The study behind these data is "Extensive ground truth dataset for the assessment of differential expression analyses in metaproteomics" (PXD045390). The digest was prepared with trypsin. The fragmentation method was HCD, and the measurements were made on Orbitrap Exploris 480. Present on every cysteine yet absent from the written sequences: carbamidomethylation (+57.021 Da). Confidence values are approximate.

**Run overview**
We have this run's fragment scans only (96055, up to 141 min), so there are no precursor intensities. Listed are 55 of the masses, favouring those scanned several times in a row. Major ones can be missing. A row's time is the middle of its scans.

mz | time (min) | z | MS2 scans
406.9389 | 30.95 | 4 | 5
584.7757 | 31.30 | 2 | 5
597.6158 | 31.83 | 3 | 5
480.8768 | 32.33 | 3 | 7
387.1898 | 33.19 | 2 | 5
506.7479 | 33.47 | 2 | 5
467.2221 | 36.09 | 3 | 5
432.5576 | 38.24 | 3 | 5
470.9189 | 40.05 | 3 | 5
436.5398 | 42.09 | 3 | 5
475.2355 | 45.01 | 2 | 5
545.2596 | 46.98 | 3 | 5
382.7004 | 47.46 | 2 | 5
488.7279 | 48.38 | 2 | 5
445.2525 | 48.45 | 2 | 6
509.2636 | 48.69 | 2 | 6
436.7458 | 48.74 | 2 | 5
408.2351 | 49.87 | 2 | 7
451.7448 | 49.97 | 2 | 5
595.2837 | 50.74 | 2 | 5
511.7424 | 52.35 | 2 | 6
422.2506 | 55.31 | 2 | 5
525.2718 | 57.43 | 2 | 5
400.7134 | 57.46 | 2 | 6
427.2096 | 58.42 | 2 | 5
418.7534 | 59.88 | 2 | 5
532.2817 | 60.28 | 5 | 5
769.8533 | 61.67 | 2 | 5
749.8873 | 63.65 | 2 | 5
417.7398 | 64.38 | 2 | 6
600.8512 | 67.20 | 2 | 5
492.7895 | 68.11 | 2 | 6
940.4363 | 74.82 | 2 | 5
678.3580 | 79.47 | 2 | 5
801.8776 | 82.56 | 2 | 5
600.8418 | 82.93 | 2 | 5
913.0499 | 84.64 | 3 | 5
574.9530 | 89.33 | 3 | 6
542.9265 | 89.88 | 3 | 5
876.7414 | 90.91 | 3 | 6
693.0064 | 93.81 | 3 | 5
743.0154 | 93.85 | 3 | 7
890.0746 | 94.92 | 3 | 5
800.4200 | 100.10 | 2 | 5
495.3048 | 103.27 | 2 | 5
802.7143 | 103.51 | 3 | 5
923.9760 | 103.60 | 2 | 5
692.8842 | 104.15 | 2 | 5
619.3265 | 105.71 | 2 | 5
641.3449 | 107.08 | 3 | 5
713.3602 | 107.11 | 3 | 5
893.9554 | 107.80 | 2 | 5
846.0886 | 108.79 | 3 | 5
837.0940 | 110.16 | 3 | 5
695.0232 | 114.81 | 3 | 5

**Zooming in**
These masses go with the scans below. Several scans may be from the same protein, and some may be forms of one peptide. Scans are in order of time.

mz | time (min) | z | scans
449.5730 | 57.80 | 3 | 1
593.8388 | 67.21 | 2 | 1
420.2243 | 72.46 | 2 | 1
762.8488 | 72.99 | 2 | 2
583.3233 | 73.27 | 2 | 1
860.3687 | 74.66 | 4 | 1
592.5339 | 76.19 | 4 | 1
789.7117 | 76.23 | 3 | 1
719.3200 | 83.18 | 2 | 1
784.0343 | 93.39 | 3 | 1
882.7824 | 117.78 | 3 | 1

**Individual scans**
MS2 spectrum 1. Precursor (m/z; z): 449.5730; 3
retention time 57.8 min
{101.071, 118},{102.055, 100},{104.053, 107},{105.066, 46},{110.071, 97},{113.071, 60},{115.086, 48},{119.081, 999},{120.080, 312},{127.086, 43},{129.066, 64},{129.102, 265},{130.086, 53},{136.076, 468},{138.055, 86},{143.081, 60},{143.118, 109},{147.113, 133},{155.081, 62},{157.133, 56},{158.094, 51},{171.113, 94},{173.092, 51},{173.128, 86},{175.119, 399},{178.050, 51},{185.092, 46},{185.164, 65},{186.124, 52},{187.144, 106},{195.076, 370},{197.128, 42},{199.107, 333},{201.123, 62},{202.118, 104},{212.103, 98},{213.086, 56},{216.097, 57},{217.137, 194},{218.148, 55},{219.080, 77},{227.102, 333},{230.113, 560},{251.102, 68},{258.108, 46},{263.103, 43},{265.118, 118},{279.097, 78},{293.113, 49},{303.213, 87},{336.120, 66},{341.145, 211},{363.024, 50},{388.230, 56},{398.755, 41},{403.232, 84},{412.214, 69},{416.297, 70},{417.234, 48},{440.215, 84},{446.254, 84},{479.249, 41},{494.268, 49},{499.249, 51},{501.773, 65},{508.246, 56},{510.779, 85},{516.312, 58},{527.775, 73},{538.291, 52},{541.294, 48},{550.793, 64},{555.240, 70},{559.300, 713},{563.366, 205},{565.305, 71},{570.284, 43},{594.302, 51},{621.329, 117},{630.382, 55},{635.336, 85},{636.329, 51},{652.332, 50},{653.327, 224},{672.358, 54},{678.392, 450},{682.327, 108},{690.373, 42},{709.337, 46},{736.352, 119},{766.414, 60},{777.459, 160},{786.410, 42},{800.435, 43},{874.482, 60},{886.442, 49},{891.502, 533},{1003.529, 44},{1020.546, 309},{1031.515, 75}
Interpreted peaks: 101.07 = immonium Q; 102.06 = immonium E; 120.08 = immonium F; 158.09 = y1-NH3; 175.12 = y1; 202.12 = a2; 212.10 = b2-H2O; 213.09 = b2-NH3; 230.11 = b2; 303.21 = y2; 341.15 = internal-PEN; 416.30 = y3; 440.22 = internal-PENV; 446.25 = y7++; 501.77 = y8-H2O++; 510.78 = y8++; 550.79 = y9-NH3++; 555.24 = internal-PENVD; 559.30 = y9++; 563.37 = y4; 678.39 = y5; 777.46 = y6; 874.48 = y7-NH3; 891.50 = y7; 1020.55 = y8
Proposed peptide: TQPENVDFLKR (near certain)
Protein: Alpha-glucosidase (aglA2, Q1MDE7, Rhizobium johnstonii)

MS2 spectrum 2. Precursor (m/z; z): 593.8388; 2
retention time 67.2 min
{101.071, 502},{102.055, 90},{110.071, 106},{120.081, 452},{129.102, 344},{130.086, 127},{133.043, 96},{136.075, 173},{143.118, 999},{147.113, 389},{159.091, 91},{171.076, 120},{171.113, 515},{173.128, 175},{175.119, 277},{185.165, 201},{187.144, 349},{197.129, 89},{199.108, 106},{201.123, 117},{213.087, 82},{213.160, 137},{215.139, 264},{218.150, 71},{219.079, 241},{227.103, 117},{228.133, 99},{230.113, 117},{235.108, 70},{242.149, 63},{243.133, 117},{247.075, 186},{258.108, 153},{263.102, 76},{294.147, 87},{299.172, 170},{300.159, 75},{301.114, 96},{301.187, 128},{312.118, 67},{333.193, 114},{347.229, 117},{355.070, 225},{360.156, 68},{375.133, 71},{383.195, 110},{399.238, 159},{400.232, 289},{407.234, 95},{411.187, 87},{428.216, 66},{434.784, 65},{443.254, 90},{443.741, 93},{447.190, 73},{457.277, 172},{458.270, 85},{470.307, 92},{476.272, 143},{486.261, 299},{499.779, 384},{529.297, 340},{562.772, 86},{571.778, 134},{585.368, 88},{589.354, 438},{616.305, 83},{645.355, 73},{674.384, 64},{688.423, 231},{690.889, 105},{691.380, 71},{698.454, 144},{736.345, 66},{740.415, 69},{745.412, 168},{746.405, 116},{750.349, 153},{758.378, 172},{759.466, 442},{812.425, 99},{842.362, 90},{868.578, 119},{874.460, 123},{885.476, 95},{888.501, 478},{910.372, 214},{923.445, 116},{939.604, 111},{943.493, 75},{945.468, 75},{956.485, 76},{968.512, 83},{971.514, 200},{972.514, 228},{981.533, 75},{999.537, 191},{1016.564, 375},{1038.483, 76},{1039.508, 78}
Interpreted peaks: 101.07 = immonium Q; 102.06 = immonium E; 129.10 = y1-H2O; 130.09 = y1-NH3; 143.12 = a2; 147.11 = y1; 171.11 = b2; 299.17 = b3; 347.23 = y3; 411.19 = b4-NH3; 428.22 = b4; 476.27 = y4; 499.78 = y9-H2O++; 589.35 = y5; 688.42 = y6; 759.47 = y7; 888.50 = y8; 999.54 = y9-NH3; 1016.56 = y9
Proposed peptide: AVQEAVLETVK (near certain)
Protein: Alpha-glucosidase (aglA2, Q1MDE7, Rhizobium johnstonii)
Looks chimeric with: DMAGLLKPAAAK, charge 2, m/z 593.34; its peaks: 218.15 = y2; 247.08 = b2; 375.13 = b4; 457.28 = y5; 585.37 = y6; 698.45 = y7; 939.60 = y10

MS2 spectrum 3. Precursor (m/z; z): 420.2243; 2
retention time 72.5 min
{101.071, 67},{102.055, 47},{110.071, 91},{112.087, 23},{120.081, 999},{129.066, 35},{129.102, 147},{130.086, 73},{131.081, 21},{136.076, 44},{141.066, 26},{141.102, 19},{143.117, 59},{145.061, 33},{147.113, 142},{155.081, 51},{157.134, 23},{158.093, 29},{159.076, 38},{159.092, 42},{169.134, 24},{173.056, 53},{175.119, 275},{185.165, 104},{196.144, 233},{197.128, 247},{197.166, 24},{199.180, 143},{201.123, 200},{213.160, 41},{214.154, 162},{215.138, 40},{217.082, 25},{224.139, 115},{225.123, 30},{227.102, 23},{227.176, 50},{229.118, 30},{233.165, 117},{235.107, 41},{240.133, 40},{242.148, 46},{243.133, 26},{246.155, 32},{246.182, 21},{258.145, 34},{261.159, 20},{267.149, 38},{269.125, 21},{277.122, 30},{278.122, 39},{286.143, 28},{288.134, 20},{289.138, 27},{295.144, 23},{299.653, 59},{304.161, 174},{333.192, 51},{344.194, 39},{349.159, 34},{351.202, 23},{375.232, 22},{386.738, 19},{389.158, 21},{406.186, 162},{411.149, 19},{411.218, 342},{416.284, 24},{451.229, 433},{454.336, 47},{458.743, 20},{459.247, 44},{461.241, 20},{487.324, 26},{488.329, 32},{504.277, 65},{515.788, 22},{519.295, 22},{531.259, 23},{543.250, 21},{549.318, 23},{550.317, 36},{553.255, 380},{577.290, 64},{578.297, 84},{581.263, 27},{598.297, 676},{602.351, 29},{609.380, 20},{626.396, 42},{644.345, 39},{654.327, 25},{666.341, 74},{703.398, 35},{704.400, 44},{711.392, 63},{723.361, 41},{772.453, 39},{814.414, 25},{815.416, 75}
Interpreted peaks: 101.07 = a1; 110.07 = immonium H; 112.09 = immonium R-NH3; 158.09 = y1-NH3; 175.12 = y1; 214.15 = a2; 224.14 = b2-H2O; 225.12 = b2-NH3; 242.15 = b2; 299.65 = y6++; 333.19 = y3; 411.22 = precursor-H2O++; 461.24 = y5; 581.26 = y6-NH3; 598.30 = y6; 711.39 = y7
Proposed peptide: QLHGATGR (long shot)
Protein: Uncharacterized protein (CHLRE_13g583000v5, A0A2K3D0I4, Chlamydomonas reinhardtii), if the peptide is right

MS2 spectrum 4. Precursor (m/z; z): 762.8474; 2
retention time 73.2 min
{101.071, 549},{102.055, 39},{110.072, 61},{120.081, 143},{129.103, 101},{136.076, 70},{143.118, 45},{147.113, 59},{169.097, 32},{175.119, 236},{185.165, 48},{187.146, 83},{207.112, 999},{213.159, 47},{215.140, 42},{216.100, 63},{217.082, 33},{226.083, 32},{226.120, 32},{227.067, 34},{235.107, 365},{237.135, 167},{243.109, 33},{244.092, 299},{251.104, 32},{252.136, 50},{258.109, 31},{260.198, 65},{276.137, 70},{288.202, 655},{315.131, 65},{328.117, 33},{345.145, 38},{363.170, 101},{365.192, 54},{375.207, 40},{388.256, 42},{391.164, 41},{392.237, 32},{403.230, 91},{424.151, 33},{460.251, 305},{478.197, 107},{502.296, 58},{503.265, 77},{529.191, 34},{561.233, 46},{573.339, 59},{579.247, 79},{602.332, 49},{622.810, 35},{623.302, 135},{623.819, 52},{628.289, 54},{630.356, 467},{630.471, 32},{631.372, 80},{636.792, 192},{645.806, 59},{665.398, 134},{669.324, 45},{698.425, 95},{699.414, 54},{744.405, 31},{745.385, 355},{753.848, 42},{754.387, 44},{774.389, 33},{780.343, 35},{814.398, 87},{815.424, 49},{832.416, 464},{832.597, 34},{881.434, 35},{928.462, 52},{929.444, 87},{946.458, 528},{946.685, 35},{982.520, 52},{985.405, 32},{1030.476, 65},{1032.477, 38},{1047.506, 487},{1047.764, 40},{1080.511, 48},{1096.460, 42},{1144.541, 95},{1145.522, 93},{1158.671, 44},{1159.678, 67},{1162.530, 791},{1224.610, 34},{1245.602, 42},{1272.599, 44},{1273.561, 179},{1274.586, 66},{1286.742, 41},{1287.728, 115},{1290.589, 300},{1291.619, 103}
Interpreted peaks: 101.07 = immonium Q; 120.08 = immonium F; 175.12 = y1; 207.11 = a2; 216.10 = internal-TN; 217.08 = internal-DT; 235.11 = b2; 244.09 = internal-QD; 276.14 = internal-FQ; 288.20 = y2; 363.17 = b3; 391.16 = internal-FQD; 403.23 = y3; 460.25 = y4; 478.20 = b4; 561.23 = b5-H2O; 573.34 = y5; 579.25 = b5; 630.36 = y6; 636.79 = y12-H2O++; 645.81 = y12++; 745.39 = y7; 753.85 = precursor-H2O++; 814.40 = y8-H2O; 832.42 = y8; 929.44 = y9-NH3; 946.46 = y9; 1030.48 = y10-NH3; 1047.51 = y10; 1162.53 = y11; 1273.56 = y12-NH3; 1290.59 = y12
Proposed peptide: SFQDTNSDGLGDLR (near certain)
Protein: Alpha-glucosidase (aglA2, Q1MDE7, Rhizobium johnstonii)

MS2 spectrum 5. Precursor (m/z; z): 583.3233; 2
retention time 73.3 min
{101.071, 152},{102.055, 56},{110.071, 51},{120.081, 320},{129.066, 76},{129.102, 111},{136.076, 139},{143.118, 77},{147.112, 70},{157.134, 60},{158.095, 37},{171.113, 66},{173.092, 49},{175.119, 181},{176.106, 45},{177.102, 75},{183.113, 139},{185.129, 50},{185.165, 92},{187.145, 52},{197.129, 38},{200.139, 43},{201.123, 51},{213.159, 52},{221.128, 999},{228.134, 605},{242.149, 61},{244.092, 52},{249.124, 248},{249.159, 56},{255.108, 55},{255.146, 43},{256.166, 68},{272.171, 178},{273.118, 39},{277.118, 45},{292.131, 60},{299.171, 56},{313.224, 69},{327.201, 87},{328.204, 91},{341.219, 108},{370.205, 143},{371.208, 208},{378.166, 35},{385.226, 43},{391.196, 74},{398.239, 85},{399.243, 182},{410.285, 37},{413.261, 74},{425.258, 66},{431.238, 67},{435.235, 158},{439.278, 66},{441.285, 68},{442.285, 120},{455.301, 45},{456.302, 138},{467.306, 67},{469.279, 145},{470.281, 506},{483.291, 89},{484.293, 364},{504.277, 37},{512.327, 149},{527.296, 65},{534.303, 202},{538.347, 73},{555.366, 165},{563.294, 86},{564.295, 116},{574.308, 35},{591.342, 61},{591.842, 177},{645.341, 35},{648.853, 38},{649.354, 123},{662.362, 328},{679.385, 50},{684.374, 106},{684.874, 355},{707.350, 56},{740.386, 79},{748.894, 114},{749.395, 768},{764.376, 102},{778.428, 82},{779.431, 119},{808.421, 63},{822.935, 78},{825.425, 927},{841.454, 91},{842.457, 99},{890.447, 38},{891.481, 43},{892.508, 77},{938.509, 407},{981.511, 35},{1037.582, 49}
Interpreted peaks: 101.07 = a2; 129.07 = b2; 136.08 = immonium Y; 158.10 = y1-NH3; 175.12 = y1; 200.14 = a3; 228.13 = b3; 255.15 = y2-NH3; 272.17 = y2; 313.22 = a4; 341.22 = b4; 391.20 = internal-YQV; 435.24 = y3; 504.28 = b5; 534.30 = y4; 645.34 = y5-NH3; 662.36 = y5; 825.43 = y6; 938.51 = y7; 1037.58 = y8
Proposed peptide: GAVIYQVYPR (near certain)
Protein: Alpha-glucosidase (aglA2, Q1MDE7, Rhizobium johnstonii)

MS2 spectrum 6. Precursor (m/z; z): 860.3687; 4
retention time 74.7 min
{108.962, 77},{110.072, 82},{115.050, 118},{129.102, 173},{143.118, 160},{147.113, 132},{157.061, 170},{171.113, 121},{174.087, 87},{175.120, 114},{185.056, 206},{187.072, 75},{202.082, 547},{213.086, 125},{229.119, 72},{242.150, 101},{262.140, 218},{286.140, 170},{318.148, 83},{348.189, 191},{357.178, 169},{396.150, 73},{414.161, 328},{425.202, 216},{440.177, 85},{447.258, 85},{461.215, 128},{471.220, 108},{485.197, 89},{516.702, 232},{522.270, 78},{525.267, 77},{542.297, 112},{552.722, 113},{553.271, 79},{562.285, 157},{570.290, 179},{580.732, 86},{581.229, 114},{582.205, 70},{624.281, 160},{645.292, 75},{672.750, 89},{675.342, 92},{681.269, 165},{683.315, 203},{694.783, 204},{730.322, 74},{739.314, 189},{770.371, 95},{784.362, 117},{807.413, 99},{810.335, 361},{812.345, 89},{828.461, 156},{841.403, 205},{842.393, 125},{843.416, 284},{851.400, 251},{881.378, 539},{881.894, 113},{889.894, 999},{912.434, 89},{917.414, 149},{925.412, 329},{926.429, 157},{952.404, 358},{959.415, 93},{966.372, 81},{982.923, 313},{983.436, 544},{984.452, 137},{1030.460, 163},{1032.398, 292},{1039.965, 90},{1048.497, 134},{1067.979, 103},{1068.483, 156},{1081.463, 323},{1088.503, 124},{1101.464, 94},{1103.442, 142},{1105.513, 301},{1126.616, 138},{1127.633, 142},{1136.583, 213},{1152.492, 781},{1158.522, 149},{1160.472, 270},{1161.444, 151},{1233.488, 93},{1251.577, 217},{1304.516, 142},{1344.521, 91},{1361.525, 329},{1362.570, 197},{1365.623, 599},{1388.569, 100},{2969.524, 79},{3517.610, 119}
Interpreted peaks: 110.07 = immonium H; 129.10 = y1-H2O; 147.11 = y1; 174.09 = a2; 185.06 = b2-NH3; 202.08 = b2; 242.15 = internal-AGL; 262.14 = y2; 286.14 = internal-GLD; 318.15 = internal-PYG; 357.18 = internal-DAGL; 414.16 = internal-PDSN; 425.20 = y3; 461.22 = internal-PPHE; 672.75 = b13-NH3++; 675.34 = y5; 681.27 = b13++; 683.32 = y11++; 881.38 = y15-NH3++; 889.89 = y15++; 925.41 = y16++; 982.92 = y17++; 1048.50 = y8; 1067.98 = y19++; 1068.48 = y19++ isotope; 1105.51 = y9; 1152.49 = y21-NH3++; 1304.52 = b12; 1361.53 = b13; 1365.62 = y11
Proposed peptide: SNPPHEPDEDDAGLDAPDSNPYGMQNHLYDK (very likely)
Protein: Alpha-glucosidase (aglA2, Q1MDE7, Rhizobium johnstonii)

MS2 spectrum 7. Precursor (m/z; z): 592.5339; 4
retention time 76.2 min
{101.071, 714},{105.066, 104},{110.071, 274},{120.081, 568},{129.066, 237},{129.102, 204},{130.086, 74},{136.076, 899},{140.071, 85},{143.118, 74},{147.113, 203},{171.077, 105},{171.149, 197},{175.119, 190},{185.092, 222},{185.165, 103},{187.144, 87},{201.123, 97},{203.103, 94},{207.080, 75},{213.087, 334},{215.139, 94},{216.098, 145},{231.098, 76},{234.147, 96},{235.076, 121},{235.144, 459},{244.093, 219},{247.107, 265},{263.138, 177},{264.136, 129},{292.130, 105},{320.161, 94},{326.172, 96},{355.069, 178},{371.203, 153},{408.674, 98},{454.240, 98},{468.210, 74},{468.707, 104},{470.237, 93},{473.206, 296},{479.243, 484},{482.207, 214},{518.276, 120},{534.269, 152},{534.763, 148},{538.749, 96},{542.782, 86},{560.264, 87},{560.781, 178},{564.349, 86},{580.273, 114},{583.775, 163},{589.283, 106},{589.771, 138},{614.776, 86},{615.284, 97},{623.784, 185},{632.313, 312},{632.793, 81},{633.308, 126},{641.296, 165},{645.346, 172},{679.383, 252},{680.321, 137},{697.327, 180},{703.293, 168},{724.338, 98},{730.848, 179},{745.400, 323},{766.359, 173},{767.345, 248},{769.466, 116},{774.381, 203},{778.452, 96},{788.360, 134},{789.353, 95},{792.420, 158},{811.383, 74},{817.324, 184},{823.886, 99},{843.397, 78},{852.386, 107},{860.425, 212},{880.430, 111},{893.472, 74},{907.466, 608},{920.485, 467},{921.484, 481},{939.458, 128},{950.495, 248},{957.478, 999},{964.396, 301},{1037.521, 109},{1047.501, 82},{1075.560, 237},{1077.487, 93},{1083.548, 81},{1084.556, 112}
Interpreted peaks: 101.07 = a1; 110.07 = immonium H; 120.08 = immonium F; 129.10 = y1-H2O; 130.09 = y1-NH3; 136.08 = immonium Y; 147.11 = y1; 185.09 = internal-PD-CO; 187.14 = internal-LT-CO; 213.09 = internal-PD; 215.14 = internal-LT; 216.10 = internal-SQ; 234.15 = y2; 264.14 = a2; 292.13 = b2; 326.17 = internal-PDL; 371.20 = y3; 408.67 = b6-H2O++; 470.24 = y8-H2O++; 479.24 = y8++; 482.21 = b7-H2O++; 518.28 = y4; 534.27 = y9-H2O++; 534.76 = y9-NH3++; 538.75 = b8-H2O++; 589.77 = b9-NH3++; 615.28 = y5-NH3; 632.31 = y5; 632.79 = b10-H2O++; 724.34 = internal-PDLNFH; 745.40 = y6; 817.32 = b6-NH3; 843.40 = y7-NH3; 860.43 = y7; 957.48 = y8; 964.40 = b7-NH3; 1077.49 = b8-NH3
Proposed peptide: QYYQHNFLTSQPDLNFHSK (near certain)
Protein: Alpha-glucosidase (aglA2, Q1MDE7, Rhizobium johnstonii)
Looks chimeric with: M[+15.9949]SGDVDYLLR, charge 2, m/z 592.78; its peaks: 175.12 = y1; 235.08 = b2; 564.35 = y4; 893.47 = y7; 950.50 = y8; 1037.52 = y9

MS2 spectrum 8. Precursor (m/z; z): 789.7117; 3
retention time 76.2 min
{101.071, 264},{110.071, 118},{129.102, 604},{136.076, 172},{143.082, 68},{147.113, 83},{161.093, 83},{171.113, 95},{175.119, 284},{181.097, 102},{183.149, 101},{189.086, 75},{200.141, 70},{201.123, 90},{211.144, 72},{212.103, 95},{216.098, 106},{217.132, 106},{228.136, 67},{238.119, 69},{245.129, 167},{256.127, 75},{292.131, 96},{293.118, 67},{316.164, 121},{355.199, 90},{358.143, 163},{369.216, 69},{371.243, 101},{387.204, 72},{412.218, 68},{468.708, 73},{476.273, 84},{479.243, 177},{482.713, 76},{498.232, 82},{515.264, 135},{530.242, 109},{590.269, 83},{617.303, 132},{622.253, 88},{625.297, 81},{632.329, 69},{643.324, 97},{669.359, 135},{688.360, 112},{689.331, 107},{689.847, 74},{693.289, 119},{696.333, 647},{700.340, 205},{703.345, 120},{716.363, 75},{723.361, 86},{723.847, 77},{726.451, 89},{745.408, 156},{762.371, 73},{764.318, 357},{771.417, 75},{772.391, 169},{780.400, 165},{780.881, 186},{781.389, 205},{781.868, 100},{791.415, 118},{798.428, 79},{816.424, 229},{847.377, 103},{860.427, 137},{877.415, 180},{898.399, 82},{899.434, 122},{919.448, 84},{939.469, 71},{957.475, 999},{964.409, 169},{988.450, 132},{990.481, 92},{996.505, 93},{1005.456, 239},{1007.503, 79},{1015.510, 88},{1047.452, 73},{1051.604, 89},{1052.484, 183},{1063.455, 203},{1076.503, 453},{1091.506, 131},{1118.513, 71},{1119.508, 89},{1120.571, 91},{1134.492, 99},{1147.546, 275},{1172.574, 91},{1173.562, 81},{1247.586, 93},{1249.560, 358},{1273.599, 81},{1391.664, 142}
The same neutral mass as scan 7, in a different charge state and at about the same time. Recurring here: that scan's b2, y1, y6, y7, y8 and y8++.
Interpreted peaks: 101.07 = a1; 110.07 = immonium H; 129.10 = y1-H2O; 136.08 = immonium Y; 147.11 = y1; 292.13 = b2; 479.24 = y8++; 745.41 = y6; 860.43 = y7; 939.47 = y8-H2O; 957.48 = y8; 964.41 = b7-NH3; 1076.50 = b8-H2O; 1172.57 = y10; 1273.60 = y11
Proposed peptide: QYYQHNFLTSQPDLNFHSK (very likely)
Protein: Alpha-glucosidase (aglA2, Q1MDE7, Rhizobium johnstonii)
Looks chimeric with: STPFAAQIAAEDCAK, charge 2, m/z 790.38; its peaks: 189.09 = b2; 622.25 = y5; 693.29 = y6; 703.35 = b7; 816.42 = b8; 877.42 = y8; 1147.55 = y11; 1391.66 = y13

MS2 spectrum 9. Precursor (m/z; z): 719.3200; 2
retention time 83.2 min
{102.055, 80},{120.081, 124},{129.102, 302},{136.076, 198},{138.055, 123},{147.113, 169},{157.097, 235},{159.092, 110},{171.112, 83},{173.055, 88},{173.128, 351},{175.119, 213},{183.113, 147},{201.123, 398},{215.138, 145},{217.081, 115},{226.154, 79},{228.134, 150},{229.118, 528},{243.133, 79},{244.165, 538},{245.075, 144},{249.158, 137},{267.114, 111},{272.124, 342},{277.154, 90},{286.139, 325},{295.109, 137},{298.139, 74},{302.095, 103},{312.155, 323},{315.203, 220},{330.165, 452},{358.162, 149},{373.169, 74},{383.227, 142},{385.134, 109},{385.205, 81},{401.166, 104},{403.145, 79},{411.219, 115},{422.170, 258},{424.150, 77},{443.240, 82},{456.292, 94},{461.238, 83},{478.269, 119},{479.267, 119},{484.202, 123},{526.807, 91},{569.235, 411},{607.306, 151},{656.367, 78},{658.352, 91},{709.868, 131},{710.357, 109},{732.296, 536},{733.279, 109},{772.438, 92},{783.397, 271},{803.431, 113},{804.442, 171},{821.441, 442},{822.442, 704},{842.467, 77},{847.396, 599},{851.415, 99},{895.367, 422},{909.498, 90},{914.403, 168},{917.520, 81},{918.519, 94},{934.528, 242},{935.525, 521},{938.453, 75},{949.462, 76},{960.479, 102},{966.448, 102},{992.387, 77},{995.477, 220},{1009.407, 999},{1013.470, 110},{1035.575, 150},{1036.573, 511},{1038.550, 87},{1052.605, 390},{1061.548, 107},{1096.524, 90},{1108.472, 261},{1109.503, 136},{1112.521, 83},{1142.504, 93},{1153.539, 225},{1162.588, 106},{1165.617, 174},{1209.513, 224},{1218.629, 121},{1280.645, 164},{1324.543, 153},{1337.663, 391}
Interpreted peaks: 120.08 = immonium F; 129.10 = y1-H2O; 136.08 = immonium Y; 147.11 = y1; 201.12 = a2; 229.12 = b2; 312.16 = b3-H2O; 330.17 = b3; 411.22 = b4-H2O; 422.17 = y3; 569.24 = y4; 732.30 = y5; 895.37 = y6; 992.39 = y7-NH3; 1009.41 = y7; 1108.47 = y8; 1209.51 = y9; 1324.54 = y10
Proposed peptide: LDTVNYYFCDK (near certain)
Protein: Alpha-glucosidase (aglA2, Q1MDE7, Rhizobium johnstonii)
Looks chimeric with: VGDETLTLEYAPK, charge 2, m/z 718.36; its peaks: 157.10 = b2; 244.17 = y2; 272.12 = b3; 315.20 = y3; 401.17 = b4; 607.31 = y5; 821.44 = y7; 934.53 = y8; 1035.58 = y9

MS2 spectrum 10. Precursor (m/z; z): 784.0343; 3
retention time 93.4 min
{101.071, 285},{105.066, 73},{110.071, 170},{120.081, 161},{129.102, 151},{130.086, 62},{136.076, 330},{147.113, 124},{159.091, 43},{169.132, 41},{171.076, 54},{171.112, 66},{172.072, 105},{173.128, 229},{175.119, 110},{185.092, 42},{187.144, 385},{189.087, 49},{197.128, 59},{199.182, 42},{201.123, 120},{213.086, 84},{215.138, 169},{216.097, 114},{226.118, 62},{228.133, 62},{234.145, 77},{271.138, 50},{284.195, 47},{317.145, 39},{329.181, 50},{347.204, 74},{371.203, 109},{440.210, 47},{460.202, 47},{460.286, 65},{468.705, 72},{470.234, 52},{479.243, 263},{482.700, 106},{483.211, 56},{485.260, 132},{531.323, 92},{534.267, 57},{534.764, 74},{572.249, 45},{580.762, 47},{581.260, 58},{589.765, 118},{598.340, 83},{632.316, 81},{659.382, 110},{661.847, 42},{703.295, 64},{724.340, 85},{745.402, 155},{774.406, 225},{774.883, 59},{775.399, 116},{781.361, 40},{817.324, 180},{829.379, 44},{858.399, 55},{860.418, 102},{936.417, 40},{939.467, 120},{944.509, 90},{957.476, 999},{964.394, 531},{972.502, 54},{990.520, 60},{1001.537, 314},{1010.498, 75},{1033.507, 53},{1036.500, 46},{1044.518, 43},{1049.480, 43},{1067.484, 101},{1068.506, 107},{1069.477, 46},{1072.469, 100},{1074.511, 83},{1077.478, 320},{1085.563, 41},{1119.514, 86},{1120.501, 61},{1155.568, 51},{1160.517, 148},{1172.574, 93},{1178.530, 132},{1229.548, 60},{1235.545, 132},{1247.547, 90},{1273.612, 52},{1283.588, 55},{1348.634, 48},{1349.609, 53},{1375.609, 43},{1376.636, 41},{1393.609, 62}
Compared with scan 7, this peptide measures about 17.03 Da lighter. Shared peaks include that scan's y1, y2, y3, y5, y6, y7, y8 and y8++.
Interpreted peaks: 101.07 = immonium Q; 110.07 = immonium H; 120.08 = immonium F; 129.10 = y1-H2O; 130.09 = y1-NH3; 136.08 = immonium Y; 147.11 = y1; 171.08 = internal-TS-H2O; 185.09 = internal-PD-CO; 187.14 = internal-LT-CO; 189.09 = internal-TS; 197.13 = internal-LT-H2O; 213.09 = internal-PD; 215.14 = internal-LT; 216.10 = internal-SQ; 226.12 = internal-QP; 228.13 = internal-LN; 234.15 = y2; 317.15 = internal-TSQ; 371.20 = y3; 440.21 = internal-PDLN; 470.23 = y8-H2O++; 479.24 = y8++; 482.70 = b7++; 534.27 = y9-H2O++; 534.76 = y9-NH3++; 580.76 = b9-H2O++; 581.26 = b9-NH3++; 589.77 = b9++; 632.32 = y5; 724.34 = internal-PDLNFH; 745.40 = y6; 817.32 = b6; 860.42 = y7; 939.47 = y8-H2O; 957.48 = y8; 964.39 = b7; 1049.48 = a8; 1068.51 = y9-NH3; 1077.48 = b8; 1160.52 = b9-H2O; 1172.57 = y10; 1178.53 = b9; 1247.55 = b10-H2O; 1273.61 = y11; 1375.61 = b11-H2O; 1393.61 = b11
Proposed peptide: [-17.0265]-QYYQHNFLTSQPDLNFHSK (near certain)
Protein: Alpha-glucosidase (aglA2, Q1MDE7, Rhizobium johnstonii)

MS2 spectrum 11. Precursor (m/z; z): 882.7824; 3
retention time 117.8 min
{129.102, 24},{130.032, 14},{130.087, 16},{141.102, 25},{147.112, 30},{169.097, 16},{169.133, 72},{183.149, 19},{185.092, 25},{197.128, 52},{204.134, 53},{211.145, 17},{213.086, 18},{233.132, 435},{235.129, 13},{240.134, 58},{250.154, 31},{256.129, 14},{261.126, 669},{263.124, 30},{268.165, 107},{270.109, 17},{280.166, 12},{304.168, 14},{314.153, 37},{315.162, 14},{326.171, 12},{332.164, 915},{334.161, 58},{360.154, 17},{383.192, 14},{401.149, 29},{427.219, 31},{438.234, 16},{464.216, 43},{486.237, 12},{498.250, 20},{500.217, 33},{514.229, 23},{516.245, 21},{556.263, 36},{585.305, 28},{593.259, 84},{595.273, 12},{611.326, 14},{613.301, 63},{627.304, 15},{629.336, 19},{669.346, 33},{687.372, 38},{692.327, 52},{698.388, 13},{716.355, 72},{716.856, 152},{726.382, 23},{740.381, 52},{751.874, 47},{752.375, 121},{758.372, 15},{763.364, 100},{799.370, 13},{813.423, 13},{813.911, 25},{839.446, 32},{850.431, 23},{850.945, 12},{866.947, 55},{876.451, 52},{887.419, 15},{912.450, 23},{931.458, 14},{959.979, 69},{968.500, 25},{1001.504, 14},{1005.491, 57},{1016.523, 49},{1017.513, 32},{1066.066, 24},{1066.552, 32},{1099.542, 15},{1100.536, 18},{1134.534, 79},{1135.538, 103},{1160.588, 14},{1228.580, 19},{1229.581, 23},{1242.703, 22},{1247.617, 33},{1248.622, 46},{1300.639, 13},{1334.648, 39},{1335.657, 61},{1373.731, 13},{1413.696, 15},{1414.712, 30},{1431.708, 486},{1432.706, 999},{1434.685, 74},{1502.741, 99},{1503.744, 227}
Interpreted peaks: 129.10 = y1-H2O; 130.09 = y1-NH3; 147.11 = y1; 183.15 = a2; 211.15 = b2; 326.17 = b3; 383.19 = b4; 486.24 = a5; 514.23 = b5; 585.31 = a6; 613.30 = b6; 687.37 = y14++; 698.39 = a7; 726.38 = b7; 866.95 = y17++; 876.45 = precursor-NH3+++; 912.45 = b9; 931.46 = y18++; 959.98 = y19++; 1016.52 = y20++; 1066.07 = y21++; 1242.70 = y13; 1373.73 = y14
Proposed peptide: LPDGMVLGEPFDMPGFRPVAGAGSVK picked at isotope +2 (very likely)
Protein: Alpha-glucosidase (aglA2, Q1MDE7, Rhizobium johnstonii)

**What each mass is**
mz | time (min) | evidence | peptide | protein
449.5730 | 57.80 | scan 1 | TQPENVDFLKR | aglA2
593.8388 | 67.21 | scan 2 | AVQEAVLETVK | aglA2
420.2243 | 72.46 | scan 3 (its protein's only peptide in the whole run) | QLHGATGR (only a guess) | Uncharacterized protein (A0A2K3D0I4), if the peptide is right (rests on one peptide)
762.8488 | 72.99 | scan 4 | SFQDTNSDGLGDLR | aglA2
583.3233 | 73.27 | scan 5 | GAVIYQVYPR | aglA2
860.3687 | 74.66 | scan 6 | SNPPHEPDEDDAGLDAPDSNPYGMQNHLYDK | aglA2
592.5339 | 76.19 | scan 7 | QYYQHNFLTSQPDLNFHSK | aglA2
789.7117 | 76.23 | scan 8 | QYYQHNFLTSQPDLNFHSK | aglA2
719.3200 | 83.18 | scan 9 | LDTVNYYFCDK | aglA2
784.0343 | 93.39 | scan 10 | [-17.0265]-QYYQHNFLTSQPDLNFHSK | aglA2
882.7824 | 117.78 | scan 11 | LPDGMVLGEPFDMPGFRPVAGAGSVK picked at isotope +2 | aglA2

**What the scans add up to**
- Scans 1, 2, 4, 5, 6, 7, 8, 9, 10 and 11: 8 peptides of Alpha-glucosidase (aglA2, Q1MDE7, Rhizobium johnstonii). These scans cover residues 14-37, 164-193, 205-215, 219-260 and 512-537 of its 548 residues.